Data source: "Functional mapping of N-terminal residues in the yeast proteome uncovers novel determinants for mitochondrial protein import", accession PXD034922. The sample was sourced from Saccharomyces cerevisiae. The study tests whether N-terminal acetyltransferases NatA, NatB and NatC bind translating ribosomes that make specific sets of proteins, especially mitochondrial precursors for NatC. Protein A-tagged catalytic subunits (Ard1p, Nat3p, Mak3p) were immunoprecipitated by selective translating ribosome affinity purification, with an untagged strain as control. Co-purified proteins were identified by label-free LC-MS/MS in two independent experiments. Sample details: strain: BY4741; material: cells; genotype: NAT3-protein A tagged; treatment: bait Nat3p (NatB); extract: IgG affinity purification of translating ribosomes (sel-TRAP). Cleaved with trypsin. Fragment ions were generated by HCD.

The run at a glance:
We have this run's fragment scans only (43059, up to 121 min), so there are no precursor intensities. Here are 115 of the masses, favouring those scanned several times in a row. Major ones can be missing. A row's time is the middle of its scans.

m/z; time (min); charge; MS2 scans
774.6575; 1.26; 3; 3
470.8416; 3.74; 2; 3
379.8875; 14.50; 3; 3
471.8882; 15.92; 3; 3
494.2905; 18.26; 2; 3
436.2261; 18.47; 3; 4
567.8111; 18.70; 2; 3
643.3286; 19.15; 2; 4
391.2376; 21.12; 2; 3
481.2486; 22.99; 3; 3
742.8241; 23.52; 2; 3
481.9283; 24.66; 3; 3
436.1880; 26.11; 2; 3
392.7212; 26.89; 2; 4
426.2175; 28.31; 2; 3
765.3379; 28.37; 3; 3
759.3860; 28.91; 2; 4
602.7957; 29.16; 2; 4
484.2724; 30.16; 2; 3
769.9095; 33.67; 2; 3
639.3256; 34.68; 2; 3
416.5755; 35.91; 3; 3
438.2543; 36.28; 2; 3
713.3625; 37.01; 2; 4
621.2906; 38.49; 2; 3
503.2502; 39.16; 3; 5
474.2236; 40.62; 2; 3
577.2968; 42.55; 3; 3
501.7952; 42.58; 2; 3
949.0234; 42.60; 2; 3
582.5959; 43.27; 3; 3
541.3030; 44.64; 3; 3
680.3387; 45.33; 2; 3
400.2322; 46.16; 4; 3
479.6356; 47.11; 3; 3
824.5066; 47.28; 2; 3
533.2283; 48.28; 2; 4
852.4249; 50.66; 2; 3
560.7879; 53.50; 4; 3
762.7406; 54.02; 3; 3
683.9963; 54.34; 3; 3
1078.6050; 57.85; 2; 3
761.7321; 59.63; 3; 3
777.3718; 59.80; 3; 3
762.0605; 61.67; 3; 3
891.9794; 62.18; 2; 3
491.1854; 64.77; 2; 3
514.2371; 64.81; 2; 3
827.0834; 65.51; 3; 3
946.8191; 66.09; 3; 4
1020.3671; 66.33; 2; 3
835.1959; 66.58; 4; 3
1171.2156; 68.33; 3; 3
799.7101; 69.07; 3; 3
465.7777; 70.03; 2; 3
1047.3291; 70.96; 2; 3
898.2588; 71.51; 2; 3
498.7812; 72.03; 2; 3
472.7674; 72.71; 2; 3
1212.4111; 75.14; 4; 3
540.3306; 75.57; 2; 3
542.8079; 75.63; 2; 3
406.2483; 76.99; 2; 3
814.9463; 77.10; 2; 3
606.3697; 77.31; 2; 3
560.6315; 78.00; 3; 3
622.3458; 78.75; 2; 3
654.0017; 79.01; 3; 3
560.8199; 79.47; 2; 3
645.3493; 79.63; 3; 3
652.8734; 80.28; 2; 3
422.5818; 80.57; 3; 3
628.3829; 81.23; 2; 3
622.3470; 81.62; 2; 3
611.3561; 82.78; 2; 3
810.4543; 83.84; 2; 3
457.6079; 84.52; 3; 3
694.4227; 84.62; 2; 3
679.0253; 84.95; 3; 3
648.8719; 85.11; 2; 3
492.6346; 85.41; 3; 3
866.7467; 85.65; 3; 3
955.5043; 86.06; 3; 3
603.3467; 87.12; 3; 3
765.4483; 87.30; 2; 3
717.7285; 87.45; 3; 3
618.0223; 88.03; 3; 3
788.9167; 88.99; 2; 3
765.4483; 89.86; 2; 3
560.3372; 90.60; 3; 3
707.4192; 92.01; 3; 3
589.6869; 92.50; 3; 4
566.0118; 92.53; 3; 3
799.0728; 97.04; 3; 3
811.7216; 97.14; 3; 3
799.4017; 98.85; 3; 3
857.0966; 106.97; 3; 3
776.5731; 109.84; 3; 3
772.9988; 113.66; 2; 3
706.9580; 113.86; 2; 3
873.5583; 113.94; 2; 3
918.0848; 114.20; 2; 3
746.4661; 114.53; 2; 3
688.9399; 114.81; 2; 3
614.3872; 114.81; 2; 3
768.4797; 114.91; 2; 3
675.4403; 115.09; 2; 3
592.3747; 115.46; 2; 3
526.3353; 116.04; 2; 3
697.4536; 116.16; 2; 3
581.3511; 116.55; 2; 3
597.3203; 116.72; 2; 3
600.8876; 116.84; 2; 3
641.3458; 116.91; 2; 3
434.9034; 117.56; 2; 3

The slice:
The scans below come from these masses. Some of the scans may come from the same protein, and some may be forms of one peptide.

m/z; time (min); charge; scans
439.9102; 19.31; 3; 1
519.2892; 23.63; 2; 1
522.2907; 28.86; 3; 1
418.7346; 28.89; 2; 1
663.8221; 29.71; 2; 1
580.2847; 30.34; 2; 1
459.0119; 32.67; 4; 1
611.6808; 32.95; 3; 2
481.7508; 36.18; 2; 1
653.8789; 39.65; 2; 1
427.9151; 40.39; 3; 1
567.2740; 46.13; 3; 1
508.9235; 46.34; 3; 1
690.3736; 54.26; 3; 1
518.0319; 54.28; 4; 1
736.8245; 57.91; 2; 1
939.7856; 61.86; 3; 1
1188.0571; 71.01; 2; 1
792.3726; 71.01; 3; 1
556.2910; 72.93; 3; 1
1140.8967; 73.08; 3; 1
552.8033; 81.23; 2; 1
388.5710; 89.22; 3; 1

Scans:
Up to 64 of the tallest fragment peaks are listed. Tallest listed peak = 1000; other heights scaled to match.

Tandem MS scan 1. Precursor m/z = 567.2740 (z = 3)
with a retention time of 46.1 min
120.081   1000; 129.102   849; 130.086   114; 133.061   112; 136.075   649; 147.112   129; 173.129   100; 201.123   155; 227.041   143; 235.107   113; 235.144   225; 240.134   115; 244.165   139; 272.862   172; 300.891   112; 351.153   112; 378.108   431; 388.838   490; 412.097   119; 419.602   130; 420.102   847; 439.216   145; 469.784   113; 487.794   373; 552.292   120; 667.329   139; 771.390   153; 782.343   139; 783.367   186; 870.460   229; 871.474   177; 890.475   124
Candidates:
1. VKEGIEDFDDIYEK - 90%
Interpreted peaks: 147.112 y1; 439.216 y3; 552.292 y4; 667.329 y5; 782.343 y6; 771.390 b7; 129.102 y1-H2O; 130.086 y1-NH3; 120.081 F immonium; 136.075 Y immonium

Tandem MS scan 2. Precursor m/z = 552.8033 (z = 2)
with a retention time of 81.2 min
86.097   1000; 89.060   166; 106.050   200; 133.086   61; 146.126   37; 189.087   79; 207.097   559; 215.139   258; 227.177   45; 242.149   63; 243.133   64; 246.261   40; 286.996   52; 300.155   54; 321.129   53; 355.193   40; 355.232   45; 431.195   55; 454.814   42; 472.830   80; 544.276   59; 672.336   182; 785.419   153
Candidates:
1. IEGMLQLLTS - 99%
Interpreted peaks: 106.050 y1; 207.097 y2; 243.133 b2; 300.155 b3; 431.195 b4; 544.276 b5; 672.336 b6; 785.419 b7; 189.087 y2-H2O; 215.139 a2; 242.149 int LQ; 355.232 int LQL; 86.097 L/I immonium

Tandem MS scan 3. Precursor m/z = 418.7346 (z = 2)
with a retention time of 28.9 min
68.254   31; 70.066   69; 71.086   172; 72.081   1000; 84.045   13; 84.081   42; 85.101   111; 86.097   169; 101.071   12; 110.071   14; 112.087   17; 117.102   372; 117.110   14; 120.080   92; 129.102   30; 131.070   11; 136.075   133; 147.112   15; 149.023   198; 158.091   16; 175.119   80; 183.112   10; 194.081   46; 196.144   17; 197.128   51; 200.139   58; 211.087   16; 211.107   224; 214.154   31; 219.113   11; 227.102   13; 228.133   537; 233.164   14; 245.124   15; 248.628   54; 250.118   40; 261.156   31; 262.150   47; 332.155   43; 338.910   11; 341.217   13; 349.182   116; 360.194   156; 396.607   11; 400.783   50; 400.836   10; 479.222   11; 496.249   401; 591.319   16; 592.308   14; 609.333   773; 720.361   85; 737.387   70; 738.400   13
Candidates:
1. VQIFSSR - 99%
Interpreted peaks: 175.119 y1; 262.150 y2; 349.182 y3; 496.249 y4; 248.628 y4 2+; 609.333 y5; 737.387 y6; 228.133 b2; 341.217 b3; 158.091 y1-NH3; 245.124 y2-NH3; 332.155 y3-NH3; 479.222 y4-NH3; 591.319 y5-H2O; 592.308 y5-NH3; 720.361 y6-NH3; 360.194 y6-H2O 2+; 211.107 b2-NH3; 200.139 a2; 72.081 V immonium; 84.045 Q-NH3 immonium; 86.097 L/I immonium; 101.071 Q immonium; 112.087 R-NH3 immonium; 120.080 F immonium

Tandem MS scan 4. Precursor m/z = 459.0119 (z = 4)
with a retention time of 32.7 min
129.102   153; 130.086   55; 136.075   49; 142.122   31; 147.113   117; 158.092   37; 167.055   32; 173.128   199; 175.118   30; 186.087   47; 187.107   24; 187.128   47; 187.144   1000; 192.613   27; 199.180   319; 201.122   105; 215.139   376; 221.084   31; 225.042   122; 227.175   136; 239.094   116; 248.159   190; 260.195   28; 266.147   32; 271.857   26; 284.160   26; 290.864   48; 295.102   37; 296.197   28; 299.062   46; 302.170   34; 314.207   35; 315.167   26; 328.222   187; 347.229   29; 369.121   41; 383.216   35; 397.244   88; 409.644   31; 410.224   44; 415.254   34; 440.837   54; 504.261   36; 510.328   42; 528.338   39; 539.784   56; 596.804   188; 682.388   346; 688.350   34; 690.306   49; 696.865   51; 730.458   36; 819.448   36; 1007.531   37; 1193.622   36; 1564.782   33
Candidates:
1. TILLSINASTHPTHVTK - 99%
Interpreted peaks: 147.113 y1; 248.159 y2; 347.229 y3; 682.388 y6; 819.448 y7; 410.224 y7 2+; 1007.531 y9; 504.261 y9 2+; 539.784 y10 2+; 596.804 y11 2+; 696.865 y13 2+; 215.139 b2; 328.222 b3; 528.338 b5; 129.102 y1-H2O; 130.086 y1-NH3; 688.350 y13-NH3 2+; 510.328 b5-H2O; 187.144 a2; 158.092 int NA-CO; 173.128 int LS-CO; 186.087 int NA; 199.180 int IL-CO; 201.122 int LS; 227.175 int IL; 296.197 int LLS-H2O; 314.207 int LLS; 315.167 int SIN

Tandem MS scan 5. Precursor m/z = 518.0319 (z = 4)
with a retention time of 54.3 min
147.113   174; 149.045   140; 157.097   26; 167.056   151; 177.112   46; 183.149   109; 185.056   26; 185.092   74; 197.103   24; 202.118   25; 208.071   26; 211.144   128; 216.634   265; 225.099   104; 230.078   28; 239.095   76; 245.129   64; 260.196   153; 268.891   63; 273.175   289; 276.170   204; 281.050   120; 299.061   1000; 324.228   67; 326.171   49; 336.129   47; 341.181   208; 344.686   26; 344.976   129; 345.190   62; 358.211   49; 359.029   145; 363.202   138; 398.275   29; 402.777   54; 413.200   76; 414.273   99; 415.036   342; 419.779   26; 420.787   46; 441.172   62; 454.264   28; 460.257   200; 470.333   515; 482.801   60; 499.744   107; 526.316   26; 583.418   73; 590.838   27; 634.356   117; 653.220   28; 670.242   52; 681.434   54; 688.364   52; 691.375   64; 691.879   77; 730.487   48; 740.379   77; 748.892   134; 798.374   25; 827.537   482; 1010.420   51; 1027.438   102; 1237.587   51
Candidates:
1. FKSPIDNSESHPFIPLLK - 99%
Interpreted peaks: 147.113 y1; 260.196 y2; 470.333 y4; 583.418 y5; 730.487 y6; 827.537 y7; 414.273 y7 2+; 482.801 y8 2+; 526.316 y9 2+; 590.838 y10 2+; 634.356 y11 2+; 691.375 y12 2+; 748.892 y13 2+; 276.170 b2; 363.202 b3; 460.257 b4; 688.364 b6; 344.686 b6 2+; 740.379 y13-NH3 2+; 345.190 b3-H2O; 324.228 int IPL; 326.171 int PID; 358.211 int PFI; 413.200 int SPID; 441.172 int SESH; 681.434 int PFIPLL; 691.879 y12 2+ isotope

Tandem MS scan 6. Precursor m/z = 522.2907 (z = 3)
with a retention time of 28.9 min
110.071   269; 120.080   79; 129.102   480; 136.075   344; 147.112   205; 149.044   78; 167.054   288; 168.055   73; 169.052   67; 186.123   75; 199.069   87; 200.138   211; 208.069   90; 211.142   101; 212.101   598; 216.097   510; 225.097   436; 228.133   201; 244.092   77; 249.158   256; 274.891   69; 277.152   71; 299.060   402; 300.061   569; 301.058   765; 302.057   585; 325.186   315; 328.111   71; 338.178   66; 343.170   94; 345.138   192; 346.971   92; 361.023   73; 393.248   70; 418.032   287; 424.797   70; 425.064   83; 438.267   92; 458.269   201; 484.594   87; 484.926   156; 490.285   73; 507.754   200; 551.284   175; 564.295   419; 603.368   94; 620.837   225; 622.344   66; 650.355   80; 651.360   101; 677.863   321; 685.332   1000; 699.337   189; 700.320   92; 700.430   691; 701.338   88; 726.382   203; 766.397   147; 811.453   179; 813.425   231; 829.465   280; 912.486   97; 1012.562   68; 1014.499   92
Candidates:
1. IPNILSNKPGQNNR - 99%
Interpreted peaks: 685.332 y6; 343.170 y6 2+; 813.425 y7; 1014.499 y9; 507.754 y9 2+; 564.295 y10 2+; 620.837 y11 2+; 677.863 y12 2+; 726.382 y13 2+; 484.594 y13 3+; 211.142 b2; 325.186 b3; 438.267 b4

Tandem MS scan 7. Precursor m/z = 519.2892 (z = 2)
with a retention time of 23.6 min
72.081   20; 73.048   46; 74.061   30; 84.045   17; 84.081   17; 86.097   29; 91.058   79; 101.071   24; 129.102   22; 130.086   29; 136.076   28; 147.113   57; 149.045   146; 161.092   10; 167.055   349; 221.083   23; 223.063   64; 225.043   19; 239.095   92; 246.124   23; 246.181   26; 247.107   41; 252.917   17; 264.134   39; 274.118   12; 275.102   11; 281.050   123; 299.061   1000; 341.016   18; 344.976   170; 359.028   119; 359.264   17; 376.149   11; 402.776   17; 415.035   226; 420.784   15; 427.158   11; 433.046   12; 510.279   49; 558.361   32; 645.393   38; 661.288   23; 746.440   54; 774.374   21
Candidates:
1. QYTSAQLVK - 90%
Interpreted peaks: 147.113 y1; 246.181 y2; 359.264 y3; 558.361 y5; 645.393 y6; 746.440 y7; 129.102 y1-H2O; 130.086 y1-NH3; 274.118 b2-H2O; 275.102 b2-NH3; 376.149 b3-NH3; 661.288 b6-H2O; 774.374 b7-H2O; 101.071 a1; 264.134 a2; 510.279 prec-H2O 2+; 72.081 V immonium; 74.061 T immonium; 84.045 Q-NH3 immonium; 84.081 K-NH3 immonium; 86.097 L/I immonium; 136.076 Y immonium

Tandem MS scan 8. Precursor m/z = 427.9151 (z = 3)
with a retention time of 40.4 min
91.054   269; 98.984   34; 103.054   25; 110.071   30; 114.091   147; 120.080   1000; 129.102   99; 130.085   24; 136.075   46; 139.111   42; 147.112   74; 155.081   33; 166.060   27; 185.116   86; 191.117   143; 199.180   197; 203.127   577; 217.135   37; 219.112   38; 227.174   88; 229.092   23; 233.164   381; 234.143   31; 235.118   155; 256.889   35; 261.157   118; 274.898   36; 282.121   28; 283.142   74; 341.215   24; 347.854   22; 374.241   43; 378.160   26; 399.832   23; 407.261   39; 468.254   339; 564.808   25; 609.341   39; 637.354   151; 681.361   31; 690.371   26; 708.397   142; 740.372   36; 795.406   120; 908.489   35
Candidates:
1. FILLNNVPHSK - 99%
Interpreted peaks: 147.112 y1; 234.143 y2; 468.254 y4; 681.361 y6; 795.406 y7; 908.489 y8; 261.157 b2; 374.241 b3; 129.102 y1-H2O; 130.085 y1-NH3; 233.164 a2; 199.180 int IL-CO; 227.174 int IL; 229.092 int NN; 235.118 int PH; 341.215 int LLN; 110.071 H immonium; 120.080 F immonium

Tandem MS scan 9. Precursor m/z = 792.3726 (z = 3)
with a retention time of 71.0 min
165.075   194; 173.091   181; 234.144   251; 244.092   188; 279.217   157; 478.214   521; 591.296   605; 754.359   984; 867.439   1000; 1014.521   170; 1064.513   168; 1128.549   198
Candidates:
1. ATSSGVDTVWNENFLYLEDSK - 90%
Interpreted peaks: 234.144 y2; 478.214 y4; 591.296 y5; 754.359 y6; 867.439 y7; 1014.521 y8; 1128.549 y9; 173.091 b2; 244.092 int NE

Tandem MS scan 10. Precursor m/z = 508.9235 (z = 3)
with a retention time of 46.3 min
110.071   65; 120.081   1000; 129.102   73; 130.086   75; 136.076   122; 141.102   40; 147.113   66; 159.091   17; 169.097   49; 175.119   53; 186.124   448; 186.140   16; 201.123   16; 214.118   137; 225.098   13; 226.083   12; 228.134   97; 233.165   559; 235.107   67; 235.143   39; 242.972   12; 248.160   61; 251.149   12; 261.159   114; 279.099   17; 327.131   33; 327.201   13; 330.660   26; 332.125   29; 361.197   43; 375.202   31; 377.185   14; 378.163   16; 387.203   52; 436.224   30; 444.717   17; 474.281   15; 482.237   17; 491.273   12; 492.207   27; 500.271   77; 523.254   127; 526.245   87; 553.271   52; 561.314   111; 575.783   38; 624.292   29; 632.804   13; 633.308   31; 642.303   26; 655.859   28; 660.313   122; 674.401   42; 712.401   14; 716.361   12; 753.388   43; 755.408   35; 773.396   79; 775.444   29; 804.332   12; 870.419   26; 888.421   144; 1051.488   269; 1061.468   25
Candidates:
1. FLNVYDIHSGMTK - 99%
Interpreted peaks: 147.113 y1; 248.160 y2; 436.224 y4; 523.254 y5; 660.313 y6; 330.660 y6 2+; 773.396 y7; 387.203 y7 2+; 888.421 y8; 444.717 y8 2+; 1051.488 y9; 526.245 y9 2+; 575.783 y10 2+; 632.804 y11 2+; 261.159 b2; 375.202 b3; 129.102 y1-H2O; 130.086 y1-NH3; 642.303 y6-H2O; 870.419 y8-H2O; 624.292 y11-NH3 2+; 233.165 a2; 186.124 int NV-CO; 214.118 int NV; 225.098 int HS; 228.134 int LN; 251.149 int IH; 279.099 int YD; 327.201 int LNV; 377.185 int NVY; 378.163 int VYD; 492.207 int NVYD; 110.071 H immonium; 120.081 F immonium; 136.076 Y immonium

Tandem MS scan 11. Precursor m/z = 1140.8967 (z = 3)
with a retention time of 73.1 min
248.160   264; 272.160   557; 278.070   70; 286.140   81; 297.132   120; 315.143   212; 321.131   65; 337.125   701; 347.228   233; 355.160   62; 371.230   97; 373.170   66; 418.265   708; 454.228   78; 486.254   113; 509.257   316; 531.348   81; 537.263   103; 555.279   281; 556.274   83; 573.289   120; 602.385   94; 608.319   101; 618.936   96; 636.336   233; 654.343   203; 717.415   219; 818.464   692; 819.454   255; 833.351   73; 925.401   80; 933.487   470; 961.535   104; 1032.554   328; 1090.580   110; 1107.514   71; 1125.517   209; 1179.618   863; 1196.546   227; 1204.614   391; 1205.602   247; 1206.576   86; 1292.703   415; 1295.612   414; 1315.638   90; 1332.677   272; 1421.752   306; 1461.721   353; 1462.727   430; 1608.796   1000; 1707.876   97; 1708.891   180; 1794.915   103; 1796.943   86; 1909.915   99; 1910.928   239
Candidates:
1. ELSHSGQADSIAVTTEDGSLEIFVDPLVSSSTK isolated at M+1 - 90%
Interpreted peaks: 248.160 y2; 509.257 y5; 608.319 y6; 818.464 y8; 933.487 y9; 1032.554 y10; 1179.618 y11; 1292.703 y12; 1421.752 y13; 1204.614 y23 2+; 925.401 b9; 1125.517 b11; 1196.546 b12; 1295.612 b13; 1332.677 y26-NH3 2+; 297.132 b6-H2O 2+; 1107.514 b11-H2O; 272.160 int SIA; 371.230 int SIAV; 373.170 int DGSL

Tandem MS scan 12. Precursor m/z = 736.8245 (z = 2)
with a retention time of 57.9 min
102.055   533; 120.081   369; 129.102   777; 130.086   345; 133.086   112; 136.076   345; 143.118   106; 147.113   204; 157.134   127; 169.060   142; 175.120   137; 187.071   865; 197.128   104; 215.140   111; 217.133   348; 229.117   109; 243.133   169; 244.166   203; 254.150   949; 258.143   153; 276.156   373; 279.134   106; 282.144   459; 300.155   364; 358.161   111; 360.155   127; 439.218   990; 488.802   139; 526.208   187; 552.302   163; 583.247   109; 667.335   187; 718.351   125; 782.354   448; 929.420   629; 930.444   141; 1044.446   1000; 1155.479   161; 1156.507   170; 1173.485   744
Relative to scan 1, this peptide measures about 227.17 Da lighter. The peaks in common include scan 1's y1, y3, y4, y5 and y6.
Candidates:
1. EGIEDFDDIYEK - 99%
Interpreted peaks: 147.113 y1; 276.156 y2; 439.218 y3; 552.302 y4; 667.335 y5; 782.354 y6; 929.420 y7; 1044.446 y8; 1173.485 y9; 187.071 b2; 300.155 b3; 129.102 y1-H2O; 130.086 y1-NH3; 258.143 y2-H2O; 1155.479 y9-H2O; 169.060 b2-H2O; 282.144 b3-H2O; 526.208 b5-H2O; 102.055 a1; 215.140 int IE-CO; 229.117 int DI; 243.133 int IE; 358.161 int IED; 120.081 F immonium; 136.076 Y immonium

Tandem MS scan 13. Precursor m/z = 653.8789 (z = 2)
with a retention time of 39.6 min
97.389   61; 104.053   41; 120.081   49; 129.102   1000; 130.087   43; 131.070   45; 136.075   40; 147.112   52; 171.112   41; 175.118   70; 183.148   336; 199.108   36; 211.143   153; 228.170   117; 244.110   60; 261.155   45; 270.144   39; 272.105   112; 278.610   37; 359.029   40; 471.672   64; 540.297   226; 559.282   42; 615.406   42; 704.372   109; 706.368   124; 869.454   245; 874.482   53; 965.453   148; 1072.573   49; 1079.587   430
Candidates:
1. KVPIYNAFINK - 90%
Interpreted peaks: 147.112 y1; 261.155 y2; 869.454 y7; 1079.587 y9; 540.297 y9 2+; 228.170 b2; 129.102 y1-H2O; 130.087 y1-NH3; 211.143 b2-NH3; 559.282 int PIYNA; 120.081 F immonium; 136.075 Y immonium

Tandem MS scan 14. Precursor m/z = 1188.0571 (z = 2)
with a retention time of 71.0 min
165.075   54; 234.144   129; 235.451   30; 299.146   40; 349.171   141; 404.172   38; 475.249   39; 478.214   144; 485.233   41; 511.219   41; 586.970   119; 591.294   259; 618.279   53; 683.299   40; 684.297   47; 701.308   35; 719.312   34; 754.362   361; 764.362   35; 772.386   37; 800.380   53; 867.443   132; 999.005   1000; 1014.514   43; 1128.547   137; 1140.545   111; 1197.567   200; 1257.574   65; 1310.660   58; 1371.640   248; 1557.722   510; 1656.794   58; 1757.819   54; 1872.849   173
The same neutral mass as scan 9, in a different charge state and at about the same time. Shared peaks include that scan's y2, y4, y5, y6, y7, y8 and y9.
Candidates:
1. ATSSGVDTVWNENFLYLEDSK - 99%
Interpreted peaks: 234.144 y2; 349.171 y3; 478.214 y4; 591.294 y5; 754.362 y6; 867.443 y7; 1014.514 y8; 1128.547 y9; 1371.640 y11; 1557.722 y12; 1656.794 y13; 1757.819 y14; 1872.849 y15; 404.172 b5; 618.279 b7; 719.312 b8; 485.233 b6-H2O; 701.308 b8-H2O; 800.380 b9-H2O

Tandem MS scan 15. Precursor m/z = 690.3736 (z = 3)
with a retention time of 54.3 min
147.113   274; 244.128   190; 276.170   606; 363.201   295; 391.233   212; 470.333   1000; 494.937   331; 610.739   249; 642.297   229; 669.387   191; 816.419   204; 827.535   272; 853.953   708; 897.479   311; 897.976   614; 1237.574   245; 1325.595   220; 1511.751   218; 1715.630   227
The same neutral mass as scan 5, at another charge and at about the same time. The peaks in common include that scan's b2, b3, y1, y4 and y7.
Candidates:
1. FKSPIDNSESHPFIPLLK - 90%
Interpreted peaks: 147.113 y1; 470.333 y4; 827.535 y7; 853.953 y15 2+; 897.479 y16 2+; 276.170 b2; 363.201 b3; 897.976 y16 2+ isotope

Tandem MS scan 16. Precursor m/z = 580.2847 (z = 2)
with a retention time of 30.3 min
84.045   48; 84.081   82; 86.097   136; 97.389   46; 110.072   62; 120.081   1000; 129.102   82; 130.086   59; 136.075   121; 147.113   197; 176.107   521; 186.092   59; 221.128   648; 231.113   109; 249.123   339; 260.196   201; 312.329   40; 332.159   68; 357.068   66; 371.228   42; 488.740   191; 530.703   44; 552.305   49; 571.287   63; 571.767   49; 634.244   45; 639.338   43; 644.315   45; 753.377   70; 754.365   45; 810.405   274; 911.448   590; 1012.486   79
Candidates:
1. FTTGNSYEIK - 99%
Interpreted peaks: 147.113 y1; 260.196 y2; 552.305 y4; 639.338 y5; 753.377 y6; 810.405 y7; 911.448 y8; 1012.486 y9; 249.123 b2; 129.102 y1-H2O; 130.086 y1-NH3; 371.228 y3-H2O; 231.113 b2-H2O; 332.159 b3-H2O; 221.128 a2; 571.287 prec-H2O 2+; 571.767 prec-NH3 2+; 84.045 E-H2O immonium; 84.081 K-NH3 immonium; 86.097 L/I immonium; 120.081 F immonium; 136.075 Y immonium

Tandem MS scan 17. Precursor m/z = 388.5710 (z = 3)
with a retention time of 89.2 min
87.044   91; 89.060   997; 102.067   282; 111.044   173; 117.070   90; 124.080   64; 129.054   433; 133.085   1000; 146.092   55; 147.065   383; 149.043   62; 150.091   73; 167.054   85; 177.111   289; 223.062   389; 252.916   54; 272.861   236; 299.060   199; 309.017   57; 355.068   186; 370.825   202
Candidates: no reliable match

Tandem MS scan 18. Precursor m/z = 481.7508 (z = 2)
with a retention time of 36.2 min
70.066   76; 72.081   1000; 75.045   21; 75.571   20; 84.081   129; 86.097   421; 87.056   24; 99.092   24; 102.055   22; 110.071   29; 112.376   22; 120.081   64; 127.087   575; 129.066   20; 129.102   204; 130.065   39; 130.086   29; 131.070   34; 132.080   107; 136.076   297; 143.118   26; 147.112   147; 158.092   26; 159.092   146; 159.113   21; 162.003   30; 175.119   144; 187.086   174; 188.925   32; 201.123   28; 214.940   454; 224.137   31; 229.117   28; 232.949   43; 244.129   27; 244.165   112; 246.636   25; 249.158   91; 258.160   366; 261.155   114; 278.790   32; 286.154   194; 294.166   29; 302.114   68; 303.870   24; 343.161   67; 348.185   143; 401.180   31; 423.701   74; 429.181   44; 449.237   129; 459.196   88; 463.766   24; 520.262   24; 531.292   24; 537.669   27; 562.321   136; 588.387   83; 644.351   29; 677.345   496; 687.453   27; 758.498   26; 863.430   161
Candidates:
1. VWDLTSNK - 99%
Interpreted peaks: 147.112 y1; 261.155 y2; 348.185 y3; 449.237 y4; 562.321 y5; 677.345 y6; 863.430 y7; 286.154 b2; 401.180 b3; 129.102 y1-H2O; 130.086 y1-NH3; 244.129 y2-NH3; 423.701 y7-NH3 2+; 258.160 a2; 201.123 int DL-CO; 229.117 int DL; 302.114 int WD; 72.081 V immonium; 84.081 K-NH3 immonium; 86.097 L/I immonium; 87.056 N immonium; 159.092 W immonium

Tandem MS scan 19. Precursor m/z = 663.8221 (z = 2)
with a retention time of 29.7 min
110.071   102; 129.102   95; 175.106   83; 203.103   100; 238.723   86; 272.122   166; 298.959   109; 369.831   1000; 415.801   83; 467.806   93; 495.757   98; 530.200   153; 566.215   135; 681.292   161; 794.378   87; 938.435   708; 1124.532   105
Candidates:
1. TTSVGSLSSMSNR - 90%
Interpreted peaks: 681.292 y6; 794.378 y7; 938.435 y9; 1124.532 y11; 203.103 b2; 272.122 b3-H2O; 175.106 a2

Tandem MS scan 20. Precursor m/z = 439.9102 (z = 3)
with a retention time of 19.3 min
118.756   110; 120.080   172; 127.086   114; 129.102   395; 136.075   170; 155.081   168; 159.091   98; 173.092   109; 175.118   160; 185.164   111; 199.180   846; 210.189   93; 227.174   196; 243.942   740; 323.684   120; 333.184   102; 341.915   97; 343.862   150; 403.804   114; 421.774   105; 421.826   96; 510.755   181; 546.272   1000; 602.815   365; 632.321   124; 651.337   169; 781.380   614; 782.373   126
Candidates:
1. ILATASDDRVTR - 90%
Interpreted peaks: 175.118 y1; 323.684 y5 2+; 510.755 y9 2+; 546.272 y10 2+; 602.815 y11 2+; 227.174 b2; 199.180 a2; 155.081 int AT-H2O; 173.092 int AT

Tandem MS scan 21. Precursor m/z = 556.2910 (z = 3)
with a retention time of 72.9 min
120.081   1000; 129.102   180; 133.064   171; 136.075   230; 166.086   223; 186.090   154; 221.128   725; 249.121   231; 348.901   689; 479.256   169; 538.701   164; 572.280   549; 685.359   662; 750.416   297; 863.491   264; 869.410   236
Candidates:
1. HSLAYLLENFANFK - 90%
Interpreted peaks: 479.256 y4; 869.410 y7; 572.280 b5; 685.359 b6; 129.102 y1-H2O; 120.081 F immonium; 136.075 Y immonium

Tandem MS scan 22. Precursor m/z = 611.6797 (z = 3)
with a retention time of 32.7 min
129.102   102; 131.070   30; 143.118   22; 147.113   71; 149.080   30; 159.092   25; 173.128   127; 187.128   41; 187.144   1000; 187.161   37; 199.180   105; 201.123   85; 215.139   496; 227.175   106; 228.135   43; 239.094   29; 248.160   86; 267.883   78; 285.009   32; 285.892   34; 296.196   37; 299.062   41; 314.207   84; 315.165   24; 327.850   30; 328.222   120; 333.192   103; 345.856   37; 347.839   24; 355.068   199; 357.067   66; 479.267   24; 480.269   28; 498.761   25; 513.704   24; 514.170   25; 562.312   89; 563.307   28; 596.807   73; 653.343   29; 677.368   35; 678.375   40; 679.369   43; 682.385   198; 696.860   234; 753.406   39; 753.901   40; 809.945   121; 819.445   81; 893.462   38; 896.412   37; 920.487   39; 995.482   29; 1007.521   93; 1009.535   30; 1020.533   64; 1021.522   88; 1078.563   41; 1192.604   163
Same neutral mass as scan 4, in a different charge state and at about the same time. Shared peaks include scan 4's b3, y1, y2, y6, y7, y9, y11 2+ and y13 2+.
Candidates:
1. TILLSINASTHPTHVTK - 99%
Interpreted peaks: 147.113 y1; 248.160 y2; 682.385 y6; 819.445 y7; 920.487 y8; 1007.521 y9; 1078.563 y10; 1192.604 y11; 596.807 y11 2+; 653.343 y12 2+; 696.860 y13 2+; 753.406 y14 2+; 809.945 y15 2+; 215.139 b2; 328.222 b3; 129.102 y1-H2O; 187.144 a2; 173.128 int LS-CO; 199.180 int IL-CO; 201.123 int LS; 227.175 int IL; 228.135 int IN; 296.196 int LLS-H2O; 314.207 int LLS; 315.165 int SIN; 753.901 y14 2+ isotope

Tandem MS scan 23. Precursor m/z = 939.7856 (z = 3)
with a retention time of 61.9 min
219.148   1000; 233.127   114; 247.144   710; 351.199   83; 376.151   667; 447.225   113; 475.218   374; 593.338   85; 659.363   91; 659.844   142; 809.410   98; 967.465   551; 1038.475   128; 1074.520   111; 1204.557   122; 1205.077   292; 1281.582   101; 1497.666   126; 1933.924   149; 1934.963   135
Candidates:
1. FVYPYDVPLNLTNNENDTDNKFGK - 90%
Interpreted peaks: 351.199 y3; 593.338 y5; 809.410 y7; 1038.475 y9; 1281.582 y11; 1933.924 y17; 967.465 y17 2+; 1074.520 y19 2+; 1204.557 y21 2+; 247.144 b2; 219.148 a2; 376.151 int PYD; 475.218 int PYDV

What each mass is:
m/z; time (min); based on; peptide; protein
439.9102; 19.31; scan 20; ILATASDDRVTR; UTP15
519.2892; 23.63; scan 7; QYTSAQLVK; UTP15
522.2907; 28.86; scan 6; IPNILSNKPGQNNR; RRP6
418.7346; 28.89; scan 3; VQIFSSR; UTP15
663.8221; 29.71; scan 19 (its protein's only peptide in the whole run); TTSVGSLSSMSNR; BCK2 (rests on one peptide)
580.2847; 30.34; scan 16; FTTGNSYEIK; UTP5
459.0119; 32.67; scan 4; TILLSINASTHPTHVTK; UTP15
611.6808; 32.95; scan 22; TILLSINASTHPTHVTK; UTP15
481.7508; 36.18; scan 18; VWDLTSNK; UTP15
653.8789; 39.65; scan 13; KVPIYNAFINK; UTP5
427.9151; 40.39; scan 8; FILLNNVPHSK; NSE3
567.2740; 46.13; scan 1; VKEGIEDFDDIYEK; NOT5
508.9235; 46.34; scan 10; FLNVYDIHSGMTK; UTP5
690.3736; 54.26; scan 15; FKSPIDNSESHPFIPLLK; RRP6
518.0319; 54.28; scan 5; FKSPIDNSESHPFIPLLK; RRP6
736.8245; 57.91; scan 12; EGIEDFDDIYEK; NOT5
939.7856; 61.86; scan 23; FVYPYDVPLNLTNNENDTDNKFGK; NOT5
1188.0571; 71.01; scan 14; ATSSGVDTVWNENFLYLEDSK; UTP5
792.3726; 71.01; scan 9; ATSSGVDTVWNENFLYLEDSK; UTP5
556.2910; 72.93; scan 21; HSLAYLLENFANFK; RRP6
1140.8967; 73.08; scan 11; ELSHSGQADSIAVTTEDGSLEIFVDPLVSSSTK isolated at M+1; UTP5
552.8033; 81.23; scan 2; IEGMLQLLTS; UTP15
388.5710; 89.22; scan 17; unlabelled; -

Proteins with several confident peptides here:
- Scans 1, 12 and 23: 3 peptides of General negative regulator of transcription subunit 5 (NOT5, Q12514). These scans cover residues 17-30 and 424-447 of its 560 residues.
- Scans 2, 3, 4, 7, 18, 20 and 22: 6 peptides of U3 small nucleolar RNA-associated protein 15 (UTP15, Q04305). These scans cover residues 29-37, 63-69, 115-131, 139-150, 236-243 and 504-513 of its 513 residues.
- Scans 5, 6, 15 and 21: 3 peptides of Exosome complex exonuclease RRP6 (RRP6, Q12149). These scans cover residues 136-153, 326-339 and 684-697 of its 733 residues.
- Scans 9, 10, 11, 13, 14 and 16: 5 peptides of U3 small nucleolar RNA-associated protein 5 (UTP5, Q04177). These scans cover residues 37-57, 99-108, 211-223, 234-266 and 288-298 of its 643 residues.